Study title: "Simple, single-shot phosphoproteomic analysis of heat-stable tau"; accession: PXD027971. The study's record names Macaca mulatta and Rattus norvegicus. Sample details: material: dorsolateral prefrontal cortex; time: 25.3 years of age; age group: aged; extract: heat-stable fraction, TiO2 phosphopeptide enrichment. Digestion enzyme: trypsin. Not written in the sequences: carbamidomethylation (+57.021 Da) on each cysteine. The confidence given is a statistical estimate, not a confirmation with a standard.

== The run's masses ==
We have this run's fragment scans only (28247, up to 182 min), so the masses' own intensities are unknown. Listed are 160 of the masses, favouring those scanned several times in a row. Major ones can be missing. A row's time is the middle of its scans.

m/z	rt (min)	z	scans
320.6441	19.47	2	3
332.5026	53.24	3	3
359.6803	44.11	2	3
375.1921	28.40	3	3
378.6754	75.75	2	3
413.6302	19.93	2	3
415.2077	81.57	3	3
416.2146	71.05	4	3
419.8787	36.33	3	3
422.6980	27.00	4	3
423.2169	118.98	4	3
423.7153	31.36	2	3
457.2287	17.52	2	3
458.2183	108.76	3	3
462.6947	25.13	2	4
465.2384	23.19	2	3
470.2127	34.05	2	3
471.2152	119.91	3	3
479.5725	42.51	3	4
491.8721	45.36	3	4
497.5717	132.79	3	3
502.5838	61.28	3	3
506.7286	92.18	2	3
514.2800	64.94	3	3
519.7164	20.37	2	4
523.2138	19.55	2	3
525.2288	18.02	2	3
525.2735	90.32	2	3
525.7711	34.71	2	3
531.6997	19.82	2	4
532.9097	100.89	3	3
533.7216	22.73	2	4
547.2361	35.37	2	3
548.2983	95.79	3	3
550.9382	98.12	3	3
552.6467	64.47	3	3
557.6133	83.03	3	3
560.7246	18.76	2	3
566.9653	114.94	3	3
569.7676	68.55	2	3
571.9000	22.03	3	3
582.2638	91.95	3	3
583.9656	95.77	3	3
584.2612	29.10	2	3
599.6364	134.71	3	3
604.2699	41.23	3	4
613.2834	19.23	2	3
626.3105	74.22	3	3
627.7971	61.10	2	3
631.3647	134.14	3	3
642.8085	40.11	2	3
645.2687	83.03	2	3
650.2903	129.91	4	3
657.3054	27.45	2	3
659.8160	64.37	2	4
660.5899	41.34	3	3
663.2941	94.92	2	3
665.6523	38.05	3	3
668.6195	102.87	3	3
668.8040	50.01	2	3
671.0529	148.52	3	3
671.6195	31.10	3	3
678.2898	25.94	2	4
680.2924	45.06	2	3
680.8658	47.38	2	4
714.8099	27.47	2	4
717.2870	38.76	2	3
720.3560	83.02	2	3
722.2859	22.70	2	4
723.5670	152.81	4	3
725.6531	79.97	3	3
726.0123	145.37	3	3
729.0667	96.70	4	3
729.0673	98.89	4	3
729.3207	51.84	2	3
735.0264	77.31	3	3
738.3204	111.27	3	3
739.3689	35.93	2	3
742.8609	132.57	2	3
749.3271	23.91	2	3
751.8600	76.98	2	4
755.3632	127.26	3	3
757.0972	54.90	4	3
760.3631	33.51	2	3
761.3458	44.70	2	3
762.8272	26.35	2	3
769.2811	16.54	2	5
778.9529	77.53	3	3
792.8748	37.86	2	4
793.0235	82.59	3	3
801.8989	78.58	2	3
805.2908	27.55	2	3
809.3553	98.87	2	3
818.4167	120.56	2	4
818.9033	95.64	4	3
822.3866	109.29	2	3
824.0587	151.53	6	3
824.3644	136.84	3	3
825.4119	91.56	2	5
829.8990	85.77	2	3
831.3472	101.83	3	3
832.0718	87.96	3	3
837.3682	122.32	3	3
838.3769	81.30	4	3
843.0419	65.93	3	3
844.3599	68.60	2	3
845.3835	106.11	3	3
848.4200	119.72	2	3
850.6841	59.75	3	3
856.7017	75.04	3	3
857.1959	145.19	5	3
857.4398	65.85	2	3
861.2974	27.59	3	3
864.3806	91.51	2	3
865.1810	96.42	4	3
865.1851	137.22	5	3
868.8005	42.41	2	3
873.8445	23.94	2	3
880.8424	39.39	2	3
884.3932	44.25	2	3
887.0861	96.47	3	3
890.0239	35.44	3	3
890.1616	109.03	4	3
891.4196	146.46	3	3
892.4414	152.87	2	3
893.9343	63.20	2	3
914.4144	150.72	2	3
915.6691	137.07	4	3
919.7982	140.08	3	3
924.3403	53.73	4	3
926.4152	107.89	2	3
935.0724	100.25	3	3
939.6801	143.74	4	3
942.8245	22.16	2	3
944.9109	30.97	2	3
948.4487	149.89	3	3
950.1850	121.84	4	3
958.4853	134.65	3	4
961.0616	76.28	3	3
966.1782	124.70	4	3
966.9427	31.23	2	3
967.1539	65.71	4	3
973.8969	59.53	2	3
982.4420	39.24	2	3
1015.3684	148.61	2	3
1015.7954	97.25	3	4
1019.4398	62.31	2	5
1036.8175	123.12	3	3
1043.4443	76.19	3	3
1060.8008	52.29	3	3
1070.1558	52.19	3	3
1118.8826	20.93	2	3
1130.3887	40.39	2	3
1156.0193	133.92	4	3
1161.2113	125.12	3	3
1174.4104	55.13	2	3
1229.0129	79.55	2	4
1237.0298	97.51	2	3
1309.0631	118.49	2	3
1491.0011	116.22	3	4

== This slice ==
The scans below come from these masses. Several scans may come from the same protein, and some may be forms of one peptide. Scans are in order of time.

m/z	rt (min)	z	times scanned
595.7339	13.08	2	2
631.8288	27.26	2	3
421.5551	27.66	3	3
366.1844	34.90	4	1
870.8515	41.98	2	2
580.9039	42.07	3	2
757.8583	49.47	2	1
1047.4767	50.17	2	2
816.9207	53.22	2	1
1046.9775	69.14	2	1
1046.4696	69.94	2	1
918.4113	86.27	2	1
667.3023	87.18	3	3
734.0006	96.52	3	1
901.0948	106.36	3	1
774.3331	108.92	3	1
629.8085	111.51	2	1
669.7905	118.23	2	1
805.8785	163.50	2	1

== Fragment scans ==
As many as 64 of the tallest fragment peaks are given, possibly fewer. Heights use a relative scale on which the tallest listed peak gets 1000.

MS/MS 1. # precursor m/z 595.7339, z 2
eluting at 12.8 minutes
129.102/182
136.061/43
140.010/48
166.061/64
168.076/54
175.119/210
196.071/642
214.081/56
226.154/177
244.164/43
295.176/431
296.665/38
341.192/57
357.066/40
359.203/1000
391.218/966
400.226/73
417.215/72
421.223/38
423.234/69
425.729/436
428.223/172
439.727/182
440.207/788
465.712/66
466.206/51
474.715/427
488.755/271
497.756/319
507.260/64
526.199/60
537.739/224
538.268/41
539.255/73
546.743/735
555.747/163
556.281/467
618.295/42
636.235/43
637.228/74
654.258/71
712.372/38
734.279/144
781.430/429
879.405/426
Match: GSS(ph)PKQS(ph)PSR
Conf.: 0.95
Peak identities: y1 at 175.119, b3-H3PO4 at 214.081, int(PK) at 226.154, y3-H2O at 341.192, y3 at 359.203, y7-H3PO4²⁺ at 391.218, y4-H3PO4 at 428.223, y7²⁺ at 440.207, y8-H3PO4²⁺ at 474.715, y4 at 526.199, precursor-H3PO4²⁺ at 546.743, y5-H3PO4 at 556.281, y5-NH3 at 637.228, y5 at 654.258, b7-H3PO4 at 734.279, y7-H3PO4 at 781.430, y7 at 879.405

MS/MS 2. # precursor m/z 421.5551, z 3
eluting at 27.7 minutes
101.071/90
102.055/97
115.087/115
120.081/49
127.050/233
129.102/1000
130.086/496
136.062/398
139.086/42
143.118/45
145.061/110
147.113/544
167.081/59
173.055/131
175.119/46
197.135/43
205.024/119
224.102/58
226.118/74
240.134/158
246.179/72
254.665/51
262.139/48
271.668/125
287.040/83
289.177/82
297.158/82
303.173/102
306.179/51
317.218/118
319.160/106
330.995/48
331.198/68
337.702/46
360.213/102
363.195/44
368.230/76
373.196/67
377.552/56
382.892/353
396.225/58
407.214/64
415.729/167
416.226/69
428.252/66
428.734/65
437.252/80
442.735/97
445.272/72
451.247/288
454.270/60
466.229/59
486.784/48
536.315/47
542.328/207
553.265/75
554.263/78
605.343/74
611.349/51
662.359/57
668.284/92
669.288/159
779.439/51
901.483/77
Match: EKKPAS(ph)PQAVK
Conf.: 0.99
Peak identities: Q immonium at 101.071, a1 at 102.055, y1-H2O at 129.102, y1-NH3 at 130.086, y1 at 147.113, b2-H2O at 240.134, y2 at 246.179, y5²⁺ at 271.668, int(PQA) at 297.158, y6-H3PO4²⁺ at 306.179, y3 at 317.218, b3-H2O at 368.230, int(PQAV) at 396.225, y4-NH3 at 428.252, y4 at 445.272, y9-H3PO4²⁺ at 454.270, b5-H2O at 536.315, y5 at 542.328, y6-H3PO4 at 611.349, y8-H3PO4 at 779.439

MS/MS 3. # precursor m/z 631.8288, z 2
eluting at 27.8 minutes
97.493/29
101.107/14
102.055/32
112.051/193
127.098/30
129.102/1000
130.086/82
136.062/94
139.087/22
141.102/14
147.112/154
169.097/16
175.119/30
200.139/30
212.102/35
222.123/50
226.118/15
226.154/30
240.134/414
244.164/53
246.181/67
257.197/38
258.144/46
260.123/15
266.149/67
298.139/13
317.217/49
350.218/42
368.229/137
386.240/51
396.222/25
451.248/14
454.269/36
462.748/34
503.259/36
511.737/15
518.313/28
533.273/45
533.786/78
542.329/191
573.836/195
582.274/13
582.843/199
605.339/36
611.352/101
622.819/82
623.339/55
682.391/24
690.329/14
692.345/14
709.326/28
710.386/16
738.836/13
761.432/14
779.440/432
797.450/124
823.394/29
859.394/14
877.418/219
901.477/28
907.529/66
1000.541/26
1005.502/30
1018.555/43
The same neutral mass as scan 2, at another charge and at about the same time. The peaks in common include scan 2's y1, y2, y3 and y5.
Match: EKKPAS(ph)PQAVK
Conf.: 0.99
Peak identities: K immonium at 101.107, a1 at 102.055, y1-H2O at 129.102, y1-NH3 at 130.086, int(PA-CO) at 141.102, y1 at 147.112, int(PA) at 169.097, int(PQ) at 226.118, int(KP) at 226.154, b2-H2O at 240.134, y2 at 246.181, int(KK) at 257.197, b2 at 258.144, y3 at 317.217, b3-H2O at 368.229, b3 at 386.240, int(PQAV) at 396.222, y9-H3PO4²⁺ at 454.269, y9²⁺ at 503.259, y10-H3PO4²⁺ at 518.313, y5 at 542.329, precursor-H3PO4²⁺ at 582.843, y6-H3PO4 at 611.352, precursor-H2O²⁺ at 622.819, y7-H3PO4 at 682.391, y6 at 709.326, y8-H3PO4 at 779.440, y8 at 877.418, y9-H3PO4 at 907.529, y9 at 1005.502

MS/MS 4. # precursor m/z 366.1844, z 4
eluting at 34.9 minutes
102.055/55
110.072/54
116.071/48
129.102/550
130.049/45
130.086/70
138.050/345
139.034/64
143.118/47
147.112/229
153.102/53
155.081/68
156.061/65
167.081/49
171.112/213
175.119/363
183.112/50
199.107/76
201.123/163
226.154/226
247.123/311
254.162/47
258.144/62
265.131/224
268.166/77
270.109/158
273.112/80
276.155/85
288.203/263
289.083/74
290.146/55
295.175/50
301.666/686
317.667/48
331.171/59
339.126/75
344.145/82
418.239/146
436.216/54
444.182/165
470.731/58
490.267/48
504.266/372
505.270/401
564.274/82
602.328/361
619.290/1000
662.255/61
Match: none found

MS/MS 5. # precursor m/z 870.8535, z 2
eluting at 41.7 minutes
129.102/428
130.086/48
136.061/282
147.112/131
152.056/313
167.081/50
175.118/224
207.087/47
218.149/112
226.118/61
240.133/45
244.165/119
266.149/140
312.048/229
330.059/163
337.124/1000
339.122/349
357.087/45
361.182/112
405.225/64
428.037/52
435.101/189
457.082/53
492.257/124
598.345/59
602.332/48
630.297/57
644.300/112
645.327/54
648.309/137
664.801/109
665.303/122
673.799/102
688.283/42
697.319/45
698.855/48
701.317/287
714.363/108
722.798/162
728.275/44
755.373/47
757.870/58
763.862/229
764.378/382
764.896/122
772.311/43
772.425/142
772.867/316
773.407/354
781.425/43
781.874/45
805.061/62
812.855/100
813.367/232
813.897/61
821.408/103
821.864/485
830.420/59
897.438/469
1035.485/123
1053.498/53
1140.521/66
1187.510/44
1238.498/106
Match: VVS(ph)HSSS(ph)PVGGPEGER
Conf.: 0.80
Alternative assignments: VVS(ph)HSS(ph)SPVGGPEGER, 0.20
Too few site-determining ions to place the modification firmly.
Peak identities for the leading candidate: y1 at 175.118, y3 at 361.182, b4-H3PO4 at 405.225, b5-H3PO4 at 492.257, y6 at 644.300, y13²⁺ at 688.283, y7 at 701.317, y14-H3PO4²⁺ at 722.798, precursor-H3PO4²⁺ at 821.864, y9 at 897.438, y11-H3PO4 at 1053.498, y12-H3PO4 at 1140.521, y12 at 1238.498

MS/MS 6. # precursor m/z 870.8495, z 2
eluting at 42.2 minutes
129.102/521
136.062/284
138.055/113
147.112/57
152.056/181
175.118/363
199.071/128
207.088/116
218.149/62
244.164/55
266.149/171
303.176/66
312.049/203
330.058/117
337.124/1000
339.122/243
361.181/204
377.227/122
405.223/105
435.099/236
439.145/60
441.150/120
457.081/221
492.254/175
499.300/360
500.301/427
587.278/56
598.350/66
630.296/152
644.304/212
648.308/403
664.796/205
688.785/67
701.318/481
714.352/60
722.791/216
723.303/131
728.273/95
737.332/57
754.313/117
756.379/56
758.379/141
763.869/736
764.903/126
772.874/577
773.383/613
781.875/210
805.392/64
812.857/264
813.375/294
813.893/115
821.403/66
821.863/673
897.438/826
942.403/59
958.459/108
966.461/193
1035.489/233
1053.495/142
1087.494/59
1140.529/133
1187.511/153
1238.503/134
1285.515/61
Match: VVS(ph)HSSS(ph)PVGGPEGER
Conf.: 0.95
Peak identities: y1 at 175.118, y3 at 361.181, b4-H3PO4 at 405.223, b5-H3PO4 at 492.254, y5 at 587.278, y6 at 644.304, y7 at 701.318, y14-H3PO4²⁺ at 722.791, precursor-H3PO4²⁺ at 821.863, y9 at 897.438, b9-H3PO4 at 942.403, y10-H3PO4 at 966.461, y11-H3PO4 at 1053.495, y12-H3PO4 at 1140.529, y12 at 1238.503

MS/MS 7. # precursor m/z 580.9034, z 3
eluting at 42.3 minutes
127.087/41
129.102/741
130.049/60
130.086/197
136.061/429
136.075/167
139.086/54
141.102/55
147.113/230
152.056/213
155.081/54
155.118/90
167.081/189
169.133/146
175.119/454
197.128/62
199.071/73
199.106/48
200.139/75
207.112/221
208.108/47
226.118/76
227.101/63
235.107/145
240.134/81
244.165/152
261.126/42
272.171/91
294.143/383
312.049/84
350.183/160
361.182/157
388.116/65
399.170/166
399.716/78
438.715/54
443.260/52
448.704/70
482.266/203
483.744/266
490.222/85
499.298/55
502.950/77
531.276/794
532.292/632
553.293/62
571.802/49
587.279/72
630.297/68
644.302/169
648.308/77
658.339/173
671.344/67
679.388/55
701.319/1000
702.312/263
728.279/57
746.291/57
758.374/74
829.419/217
Match: VVSHSS(ph)S(ph)PVGGPEGER
Conf.: 0.35
Alternative assignments: VVS(ph)HSSS(ph)PVGGPEGER, 0.30; VVSHS(ph)SS(ph)PVGGPEGER, 0.25
Too few site-determining ions to place the modification firmly.
Peak identities for the leading candidate: y1 at 175.119, y5²⁺ at 294.143, y3 at 361.182, y10-H3PO4²⁺ at 483.744, y4 at 490.222, y5 at 587.279, y6 at 644.302, y7 at 701.319, y13²⁺ at 728.279, b7-H3PO4 at 746.291

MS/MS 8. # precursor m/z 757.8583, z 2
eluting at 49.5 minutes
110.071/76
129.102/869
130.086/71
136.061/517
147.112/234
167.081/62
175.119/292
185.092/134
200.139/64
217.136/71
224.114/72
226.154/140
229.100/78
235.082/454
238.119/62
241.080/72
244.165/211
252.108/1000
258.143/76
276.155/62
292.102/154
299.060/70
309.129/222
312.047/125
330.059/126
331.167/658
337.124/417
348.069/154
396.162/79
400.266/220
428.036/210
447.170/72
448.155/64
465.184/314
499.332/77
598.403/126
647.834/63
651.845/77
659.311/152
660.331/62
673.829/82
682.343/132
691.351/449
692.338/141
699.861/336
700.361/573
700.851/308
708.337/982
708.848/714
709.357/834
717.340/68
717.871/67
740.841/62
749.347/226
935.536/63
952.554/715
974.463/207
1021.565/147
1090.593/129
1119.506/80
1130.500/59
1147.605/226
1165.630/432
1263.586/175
Match: NHGSS(ph)PEQVVRPK
Conf.: 0.98
Peak identities: H immonium at 110.071, y1-H2O at 129.102, y1-NH3 at 130.086, y1 at 147.112, a2 at 224.114, y2-H2O at 226.154, b2-NH3 at 235.082, y2 at 244.165, b2 at 252.108, b3-NH3 at 292.102, b3 at 309.129, b4 at 396.162, y3 at 400.266, b5-H3PO4 at 465.184, y4 at 499.332, y5 at 598.403, y12-H3PO4²⁺ at 651.845, precursor-NH3²⁺ at 749.347, y8-NH3 at 935.536, y8 at 952.554, y9-H3PO4 at 1021.565, y11-H3PO4 at 1165.630

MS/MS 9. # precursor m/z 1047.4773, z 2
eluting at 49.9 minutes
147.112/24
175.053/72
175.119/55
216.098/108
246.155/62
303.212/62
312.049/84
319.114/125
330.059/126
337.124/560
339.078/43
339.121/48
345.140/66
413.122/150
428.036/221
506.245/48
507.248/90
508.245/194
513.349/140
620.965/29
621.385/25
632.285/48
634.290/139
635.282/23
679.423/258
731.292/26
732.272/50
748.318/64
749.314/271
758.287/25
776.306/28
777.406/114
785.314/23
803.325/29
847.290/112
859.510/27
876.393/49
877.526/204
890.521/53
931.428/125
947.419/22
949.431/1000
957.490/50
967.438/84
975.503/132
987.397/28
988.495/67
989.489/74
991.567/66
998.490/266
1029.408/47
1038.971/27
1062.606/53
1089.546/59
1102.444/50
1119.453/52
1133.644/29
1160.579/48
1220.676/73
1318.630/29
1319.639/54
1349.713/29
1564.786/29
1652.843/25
Match: SQESGGTESAANPTPS(ph)PIRK
Conf.: 0.99
Peak identities: y1 at 147.112, b2 at 216.098, y2 at 303.212, b3 at 345.140, y4 at 513.349, y6-H3PO4 at 679.423, b8-H2O at 758.287, b8 at 776.306, y6 at 777.406, y8-H3PO4 at 877.526, y18-NH3²⁺ at 931.428, y8-H2O at 957.490, y8 at 975.503, b11-H2O at 987.397, y9-H3PO4 at 991.567, precursor-H3PO4²⁺ at 998.490, precursor-NH3²⁺ at 1038.971, y10-H3PO4 at 1062.606, y9 at 1089.546, b12 at 1119.453, y11-H3PO4 at 1133.644, y10 at 1160.579, y12-H3PO4 at 1220.676, y13-H3PO4 at 1349.713, y16-H3PO4 at 1564.786

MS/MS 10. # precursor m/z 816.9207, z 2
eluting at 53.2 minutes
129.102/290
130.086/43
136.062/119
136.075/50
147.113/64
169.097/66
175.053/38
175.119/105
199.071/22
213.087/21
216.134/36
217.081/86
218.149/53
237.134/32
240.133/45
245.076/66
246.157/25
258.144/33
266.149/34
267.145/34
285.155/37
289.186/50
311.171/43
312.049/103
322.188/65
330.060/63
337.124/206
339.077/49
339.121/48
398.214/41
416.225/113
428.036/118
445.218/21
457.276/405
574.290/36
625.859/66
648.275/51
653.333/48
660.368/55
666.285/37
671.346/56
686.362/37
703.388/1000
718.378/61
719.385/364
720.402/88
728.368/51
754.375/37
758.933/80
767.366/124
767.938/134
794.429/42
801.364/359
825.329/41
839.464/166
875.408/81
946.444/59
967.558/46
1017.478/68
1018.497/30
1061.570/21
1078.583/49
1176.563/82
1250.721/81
Match: KSS(ph)PSVKPAVDPAAAK
Conf.: 0.98
Peak identities: y1-H2O at 129.102, y1-NH3 at 130.086, y1 at 147.113, b2 at 216.134, y2 at 218.149, int(PAA) at 240.133, b3-H3PO4 at 285.155, y3 at 289.186, int(PAAA) at 311.171, y5 at 457.276, y13²⁺ at 625.859, b6-H2O at 648.275, y14-H3PO4²⁺ at 660.368, b6 at 666.285, precursor-H3PO4²⁺ at 767.938, y9 at 839.464, y10 at 967.558, b11-H3PO4 at 1078.583, b11 at 1176.563

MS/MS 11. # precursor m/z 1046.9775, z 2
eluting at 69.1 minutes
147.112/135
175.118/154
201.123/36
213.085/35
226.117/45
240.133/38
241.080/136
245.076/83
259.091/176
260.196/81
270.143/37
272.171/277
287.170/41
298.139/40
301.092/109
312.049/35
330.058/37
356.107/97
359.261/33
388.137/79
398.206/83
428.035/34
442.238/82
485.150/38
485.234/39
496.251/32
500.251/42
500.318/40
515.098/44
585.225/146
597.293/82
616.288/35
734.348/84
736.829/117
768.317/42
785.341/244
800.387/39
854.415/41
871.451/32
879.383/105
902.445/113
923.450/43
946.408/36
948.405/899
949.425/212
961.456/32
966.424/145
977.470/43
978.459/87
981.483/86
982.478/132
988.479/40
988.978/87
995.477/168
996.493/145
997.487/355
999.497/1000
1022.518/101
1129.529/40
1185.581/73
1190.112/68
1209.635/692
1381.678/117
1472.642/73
Match: SLSQS(ph)QGDPLPPAHTGTYR selected as M+1
Conf.: 0.45
Alternative assignments: SLS(ph)QSQGDPLPPAHTGTYR selected as M+1, 0.35; S(ph)LSQSQGDPLPPAHTGTYR selected as M+1, 0.15
Too few site-determining ions to place the modification firmly.
Peak identities for the leading candidate: y1 at 175.118, b2 at 201.123, int(DP) at 213.085, b3-H2O at 270.143, b4-H2O at 398.206, b5-H3PO4 at 485.234, y4 at 496.251, y9²⁺ at 500.251, y5 at 597.293, y6 at 734.348, b8-H3PO4 at 785.341, y8 at 902.445, y17²⁺ at 946.408, y9-H2O at 981.483, y9-NH3 at 982.478, b10-H3PO4 at 995.477, precursor-H3PO4²⁺ at 997.487, y9 at 999.497, y11 at 1209.635, y13 at 1381.678

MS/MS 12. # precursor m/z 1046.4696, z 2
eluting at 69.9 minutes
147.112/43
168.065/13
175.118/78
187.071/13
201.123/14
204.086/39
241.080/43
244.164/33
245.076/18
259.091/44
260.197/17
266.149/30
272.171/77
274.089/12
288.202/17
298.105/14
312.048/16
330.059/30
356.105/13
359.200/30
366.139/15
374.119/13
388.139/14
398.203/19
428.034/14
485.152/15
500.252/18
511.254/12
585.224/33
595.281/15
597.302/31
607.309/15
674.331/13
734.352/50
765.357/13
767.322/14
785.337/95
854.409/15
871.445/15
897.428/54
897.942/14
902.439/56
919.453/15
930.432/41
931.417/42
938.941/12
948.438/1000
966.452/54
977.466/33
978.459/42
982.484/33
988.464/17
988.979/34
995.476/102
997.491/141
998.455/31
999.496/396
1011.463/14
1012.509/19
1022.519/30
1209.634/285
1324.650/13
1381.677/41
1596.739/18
Match: SLS(ph)QSQGDPLPPAHTGTYR
Conf.: 0.55
Alternative assignments: SLSQS(ph)QGDPLPPAHTGTYR, 0.45
Too few site-determining ions to place the modification firmly.
Peak identities for the leading candidate: y1 at 175.118, b2 at 201.123, int(PPA) at 266.149, b4-H3PO4 at 398.203, y9²⁺ at 500.252, y5 at 597.302, y6 at 734.352, b8-H3PO4 at 785.337, y16-NH3²⁺ at 854.409, y17-H3PO4²⁺ at 897.428, y8 at 902.439, y9-NH3 at 982.484, b10-H3PO4 at 995.476, precursor-H3PO4²⁺ at 997.491, y9 at 999.496, y11 at 1209.634, y12 at 1324.650, y13 at 1381.677

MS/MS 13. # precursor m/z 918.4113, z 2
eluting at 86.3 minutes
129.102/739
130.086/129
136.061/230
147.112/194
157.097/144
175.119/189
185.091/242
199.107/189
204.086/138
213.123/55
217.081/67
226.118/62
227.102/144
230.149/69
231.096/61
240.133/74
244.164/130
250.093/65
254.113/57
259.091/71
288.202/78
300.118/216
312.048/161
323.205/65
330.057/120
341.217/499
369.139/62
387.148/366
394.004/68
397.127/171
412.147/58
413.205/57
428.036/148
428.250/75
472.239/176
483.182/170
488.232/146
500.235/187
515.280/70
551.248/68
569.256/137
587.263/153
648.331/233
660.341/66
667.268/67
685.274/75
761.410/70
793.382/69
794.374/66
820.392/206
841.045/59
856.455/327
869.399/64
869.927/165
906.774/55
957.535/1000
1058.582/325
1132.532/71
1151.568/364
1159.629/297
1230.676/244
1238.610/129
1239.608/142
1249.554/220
Match: SPSDLSPES(ph)PMLSSPPK
Conf.: 0.99
Peak identities: y1-H2O at 129.102, y1-NH3 at 130.086, y1 at 147.112, a2 at 157.097, b2 at 185.091, y2 at 244.164, b3-H2O at 254.113, int(PSD) at 300.118, y3-H2O at 323.205, y3 at 341.217, b4-H2O at 369.139, b4 at 387.148, int(PSDL) at 413.205, y4 at 428.250, a5 at 472.239, b5 at 500.235, y5 at 515.280, b6-H2O at 569.256, b6 at 587.263, y8 at 856.455, y11-H3PO4 at 1151.568, y12-H3PO4 at 1238.610, y12-H3PO4+i at 1239.608, y11 at 1249.554

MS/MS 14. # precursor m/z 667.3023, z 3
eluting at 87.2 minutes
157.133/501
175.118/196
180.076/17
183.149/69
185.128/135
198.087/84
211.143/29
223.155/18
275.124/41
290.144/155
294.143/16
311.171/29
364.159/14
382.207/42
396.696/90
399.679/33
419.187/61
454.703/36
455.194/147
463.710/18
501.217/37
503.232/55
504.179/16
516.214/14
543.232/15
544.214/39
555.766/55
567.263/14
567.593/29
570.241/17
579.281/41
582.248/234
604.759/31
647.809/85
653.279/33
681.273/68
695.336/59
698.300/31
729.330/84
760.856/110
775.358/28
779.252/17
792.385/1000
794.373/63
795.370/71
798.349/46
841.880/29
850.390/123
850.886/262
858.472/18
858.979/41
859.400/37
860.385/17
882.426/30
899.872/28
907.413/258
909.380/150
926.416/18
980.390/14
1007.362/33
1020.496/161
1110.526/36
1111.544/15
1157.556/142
Match: ALQS(ph)PEHHIDPIYEDR
Conf.: 0.99
Peak identities: a2 at 157.133, y1 at 175.118, int(PI-CO) at 183.149, b2 at 185.128, int(PI) at 211.143, int(HH) at 275.124, y2 at 290.144, int(PEH) at 364.159, b4-H3PO4 at 382.207, y6²⁺ at 396.696, y3 at 419.187, int(PEHH) at 501.217, int(HHID) at 503.232, b10-H3PO4²⁺ at 555.766, y9²⁺ at 579.281, y4 at 582.248, b10²⁺ at 604.759, y10²⁺ at 647.809, b11²⁺ at 653.279, y5 at 695.336, int(PEHHID) at 729.330, y12²⁺ at 760.856, y6-NH3 at 775.358, y6 at 792.385, y13-H3PO4²⁺ at 795.370, y14-H3PO4²⁺ at 859.400, b8-H3PO4 at 882.426, y14-NH3²⁺ at 899.872, y7 at 907.413, b8 at 980.390, y8 at 1020.496, b10-H3PO4 at 1110.526, y9 at 1157.556

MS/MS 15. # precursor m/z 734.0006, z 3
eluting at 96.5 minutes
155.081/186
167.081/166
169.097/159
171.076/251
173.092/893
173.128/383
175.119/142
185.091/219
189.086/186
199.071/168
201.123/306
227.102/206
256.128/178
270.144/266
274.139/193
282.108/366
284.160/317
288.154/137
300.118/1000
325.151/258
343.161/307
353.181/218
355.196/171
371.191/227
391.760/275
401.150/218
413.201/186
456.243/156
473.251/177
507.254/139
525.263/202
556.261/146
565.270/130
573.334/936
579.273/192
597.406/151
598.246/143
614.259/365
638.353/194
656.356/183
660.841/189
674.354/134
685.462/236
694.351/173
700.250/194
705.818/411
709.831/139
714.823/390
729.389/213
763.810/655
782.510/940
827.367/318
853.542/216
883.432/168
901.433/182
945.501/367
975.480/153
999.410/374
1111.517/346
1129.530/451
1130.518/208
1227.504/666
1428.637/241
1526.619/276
Match: TATSLSLPSDPMGDSS(ph)PGSGKK
Conf.: 0.75
Alternative assignments: TATSLSLPSDPMGDS(ph)SPGSGKK, 0.10
Too few site-determining ions to place the modification firmly.
Peak identities for the leading candidate: b2-H2O at 155.081, b2 at 173.092, b3-H2O at 256.128, int(SLS-H2O) at 270.144, b3 at 274.139, int(PSD-H2O) at 282.108, int(SLS) at 288.154, int(PSD) at 300.118, b4-H2O at 343.161, int(DPMG) at 401.150, int(LPSD) at 413.201, b5-H2O at 456.243, y12-H3PO4²⁺ at 565.270, y6 at 573.334, y12²⁺ at 614.259, b7-H2O at 656.356, y15-H3PO4²⁺ at 714.823, y8-H3PO4 at 729.389, y15²⁺ at 763.810, y8 at 827.367, y10-H3PO4 at 901.433, y10 at 999.410, y12-H3PO4 at 1129.530, y12 at 1227.504, y15-H3PO4 at 1428.637, y15 at 1526.619

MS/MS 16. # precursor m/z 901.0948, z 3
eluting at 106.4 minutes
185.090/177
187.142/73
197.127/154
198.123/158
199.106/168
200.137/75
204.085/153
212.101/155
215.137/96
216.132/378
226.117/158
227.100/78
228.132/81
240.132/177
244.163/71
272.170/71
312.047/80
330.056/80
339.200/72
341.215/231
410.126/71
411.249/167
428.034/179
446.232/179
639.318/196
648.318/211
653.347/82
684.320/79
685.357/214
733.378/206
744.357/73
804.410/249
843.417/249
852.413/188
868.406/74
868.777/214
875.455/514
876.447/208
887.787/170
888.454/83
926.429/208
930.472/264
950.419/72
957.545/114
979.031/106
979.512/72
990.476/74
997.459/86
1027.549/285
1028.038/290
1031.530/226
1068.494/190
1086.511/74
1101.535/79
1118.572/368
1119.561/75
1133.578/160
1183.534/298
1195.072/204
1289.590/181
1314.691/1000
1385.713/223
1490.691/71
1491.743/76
Match: SKS(ph)FDYGNLSHAPVSGVAASTVSPSR
Conf.: 0.35
Alternative assignments: SKSFDYGNLS(ph)HAPVSGVAASTVSPSR, 0.30; S(ph)KSFDYGNLSHAPVSGVAASTVSPSR, 0.20
Too few site-determining ions to place the modification firmly.
Peak identities for the leading candidate: b2-H2O at 198.123, b2-NH3 at 199.106, b2 at 216.132, int(GVA) at 228.132, y4 at 446.232, y7 at 733.378, y8 at 804.410, y9 at 875.455, y11 at 1031.530, y22²⁺ at 1086.511, y12-NH3 at 1101.535, y12 at 1118.572, b12-H3PO4 at 1289.590, y14 at 1314.691, y15 at 1385.713

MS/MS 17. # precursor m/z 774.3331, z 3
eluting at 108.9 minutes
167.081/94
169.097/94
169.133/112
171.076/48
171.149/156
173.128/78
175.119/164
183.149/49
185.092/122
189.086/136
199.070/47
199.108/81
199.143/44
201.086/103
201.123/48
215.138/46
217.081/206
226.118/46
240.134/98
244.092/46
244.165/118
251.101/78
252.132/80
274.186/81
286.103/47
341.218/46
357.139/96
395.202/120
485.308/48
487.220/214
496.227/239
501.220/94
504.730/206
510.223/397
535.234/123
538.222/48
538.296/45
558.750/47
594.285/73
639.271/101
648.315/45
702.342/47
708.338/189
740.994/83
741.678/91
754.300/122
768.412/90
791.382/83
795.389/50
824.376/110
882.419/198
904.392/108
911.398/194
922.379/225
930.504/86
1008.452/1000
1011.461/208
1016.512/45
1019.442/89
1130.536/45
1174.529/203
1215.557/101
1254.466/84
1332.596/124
Match: EAEAHSDLS(ph)PPVPSFNCEVR
Conf.: 0.85
Alternative assignments: EAEAHS(ph)DLSPPVPSFNCEVR, 0.15
Too few site-determining ions to place the modification firmly.
Peak identities for the leading candidate: int(PS-H2O) at 167.081, y1 at 175.119, int(PS) at 185.092, b2 at 201.086, y2 at 274.186, y8²⁺ at 504.730, b10-H3PO4²⁺ at 510.223, b5 at 538.222, b11-H3PO4²⁺ at 558.750, precursor-H3PO4³⁺ at 741.678, y6 at 824.376, y7 at 911.398, b9-H3PO4 at 922.379, y8 at 1008.452, b10-H3PO4 at 1019.442, b12-H3PO4 at 1215.557

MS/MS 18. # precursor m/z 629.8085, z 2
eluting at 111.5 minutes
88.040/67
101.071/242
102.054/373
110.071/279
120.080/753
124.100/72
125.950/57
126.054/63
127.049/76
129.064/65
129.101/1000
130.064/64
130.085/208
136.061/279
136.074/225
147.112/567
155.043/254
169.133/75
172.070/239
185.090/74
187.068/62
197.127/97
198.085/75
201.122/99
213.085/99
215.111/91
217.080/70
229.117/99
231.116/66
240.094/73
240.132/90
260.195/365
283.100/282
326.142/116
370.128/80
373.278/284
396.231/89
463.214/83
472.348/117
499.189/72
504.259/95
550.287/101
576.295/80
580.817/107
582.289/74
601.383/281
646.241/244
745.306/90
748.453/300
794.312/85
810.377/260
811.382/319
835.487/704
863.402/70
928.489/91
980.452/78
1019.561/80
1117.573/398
Match: AS(ph)GQSFEVILK
Conf.: 0.99
Peak identities: Q immonium at 101.071, E immonium at 102.054, F immonium at 120.080, y1-H2O at 129.101, y1-NH3 at 130.085, y1 at 147.112, b3-H3PO4 at 198.085, y2 at 260.195, b4-H3PO4 at 326.142, y3 at 373.278, int(SFEV) at 463.214, y4 at 472.348, precursor-H3PO4²⁺ at 580.817, y5 at 601.383, y6 at 748.453, y7 at 835.487

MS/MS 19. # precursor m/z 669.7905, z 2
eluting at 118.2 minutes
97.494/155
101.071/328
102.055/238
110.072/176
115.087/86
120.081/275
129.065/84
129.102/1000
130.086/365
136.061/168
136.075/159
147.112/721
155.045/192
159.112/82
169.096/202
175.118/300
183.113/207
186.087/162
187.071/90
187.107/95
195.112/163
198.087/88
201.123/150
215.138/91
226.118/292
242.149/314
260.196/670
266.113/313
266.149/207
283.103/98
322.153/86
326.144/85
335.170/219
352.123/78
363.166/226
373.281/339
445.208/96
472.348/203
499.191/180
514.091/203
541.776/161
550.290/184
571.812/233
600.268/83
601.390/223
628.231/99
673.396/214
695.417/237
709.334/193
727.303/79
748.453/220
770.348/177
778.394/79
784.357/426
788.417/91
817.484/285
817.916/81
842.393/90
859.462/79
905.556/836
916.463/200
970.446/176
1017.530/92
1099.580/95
Relative to scan 18, this peptide measures about 79.96 Da heavier. Shared peaks include scan 18's y1, y2, y3, y4, y5 and y6.
Match: AS(ph)GQS(ph)FEVILK
Conf.: 0.99
Peak identities: Q immonium at 101.071, E immonium at 102.055, F immonium at 120.081, y1-H2O at 129.102, y1-NH3 at 130.086, y1 at 147.112, b3-H3PO4 at 198.087, y2 at 260.196, b4-H3PO4 at 326.144, y3 at 373.281, y4 at 472.348, y5 at 601.390, y6 at 748.453, y7-H3PO4 at 817.484

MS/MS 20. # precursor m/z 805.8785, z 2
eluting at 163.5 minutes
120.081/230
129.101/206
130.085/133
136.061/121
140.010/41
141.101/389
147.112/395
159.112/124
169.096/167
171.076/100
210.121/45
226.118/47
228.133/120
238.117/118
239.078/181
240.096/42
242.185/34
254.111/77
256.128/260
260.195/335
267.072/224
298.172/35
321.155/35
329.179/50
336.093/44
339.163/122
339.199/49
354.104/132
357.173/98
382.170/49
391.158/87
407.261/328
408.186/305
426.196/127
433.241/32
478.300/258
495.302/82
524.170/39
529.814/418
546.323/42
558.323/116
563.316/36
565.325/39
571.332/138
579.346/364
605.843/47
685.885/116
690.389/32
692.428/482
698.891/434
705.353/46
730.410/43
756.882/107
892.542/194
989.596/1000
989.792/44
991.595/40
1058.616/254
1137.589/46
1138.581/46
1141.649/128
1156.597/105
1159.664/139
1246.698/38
Match: S(ph)VSTS(ph)PSILTAFLK
Conf.: 0.99
Peak identities: F immonium at 120.081, y1-H2O at 129.101, y1-NH3 at 130.085, a1 at 140.010, y1 at 147.112, b2-H3PO4 at 169.096, a2 at 239.078, y2-H2O at 242.185, b3-H3PO4 at 256.128, y2 at 260.195, b2 at 267.072, int(PSI) at 298.172, b3-H2O at 336.093, b3 at 354.104, b4-H3PO4 at 357.173, y3 at 407.261, int(LTAF) at 433.241, y4 at 478.300, y9²⁺ at 495.302, b5-H3PO4 at 524.170, y10-H3PO4²⁺ at 529.814, y5 at 579.346, y6 at 692.428, precursor-H3PO4²⁺ at 756.882, y8 at 892.542, y9 at 989.596, y10-H3PO4 at 1058.616, y10-H2O at 1138.581, y10 at 1156.597, y11-H3PO4 at 1159.664, y12-H3PO4 at 1246.698

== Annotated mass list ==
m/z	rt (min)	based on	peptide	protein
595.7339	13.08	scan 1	GSS(ph)PKQS(ph)PSR	CTNND2
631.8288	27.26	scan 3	EKKPAS(ph)PQAVK	GPRIN3
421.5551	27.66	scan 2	EKKPAS(ph)PQAVK	GPRIN3
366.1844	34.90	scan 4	unknown	-
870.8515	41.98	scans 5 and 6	VVS(ph)HSSS(ph)PVGGPEGER	GPRIN3
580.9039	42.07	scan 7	VVSHSS(ph)S(ph)PVGGPEGER (site uncertain)	GPRIN3
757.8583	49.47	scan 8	NHGSS(ph)PEQVVRPK	PJA2
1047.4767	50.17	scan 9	SQESGGTESAANPTPS(ph)PIRK	GPRIN3
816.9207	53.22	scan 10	KSS(ph)PSVKPAVDPAAAK	CIAPIN1
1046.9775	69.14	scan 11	SLSQS(ph)QGDPLPPAHTGTYR selected as M+1 (site uncertain)	CTNND2
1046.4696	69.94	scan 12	SLS(ph)QSQGDPLPPAHTGTYR (site uncertain)	CTNND2
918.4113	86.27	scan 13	SPSDLSPES(ph)PMLSSPPK	STMN3
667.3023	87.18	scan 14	ALQS(ph)PEHHIDPIYEDR	CTNND2
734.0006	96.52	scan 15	TATSLSLPSDPMGDSS(ph)PGSGKK (site uncertain)	GPRIN3
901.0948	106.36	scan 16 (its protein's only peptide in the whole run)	SKS(ph)FDYGNLSHAPVSGVAASTVSPSR (site uncertain)	HIVEP2 (rests on one peptide)
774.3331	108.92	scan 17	EAEAHSDLS(ph)PPVPSFNCEVR (site uncertain)	PJA2
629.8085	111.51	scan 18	AS(ph)GQSFEVILK	STMN3
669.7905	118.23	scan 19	AS(ph)GQS(ph)FEVILK	STMN3
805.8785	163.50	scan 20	S(ph)VSTS(ph)PSILTAFLK	GPRIN3

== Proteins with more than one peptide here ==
- Scans 1, 11, 12 and 14: 3 peptides of Catenin delta 2 (CTNND2, F7F975). These scans cover residues 298-307, 413-428 and 437-455 of its 1251 residues.
- Scans 2, 3, 5, 6, 7, 9, 15 and 20: 5 peptides of GPRIN family member 3 (GPRIN3, A0A5F7ZUZ2). These scans cover residues 208-223, 332-345, 537-547, 568-587 and 601-622 of its 776 residues.
- Scans 8 and 17: 2 peptides of RING-type E3 ubiquitin transferase (PJA2, F7CCX5). These scans cover residues 199-218 and 296-308 of its 699 residues.
- Scans 13, 18 and 19: 2 peptides of Stathmin (STMN3, F6V0C3). These scans cover residues 53-80 of its 184 residues.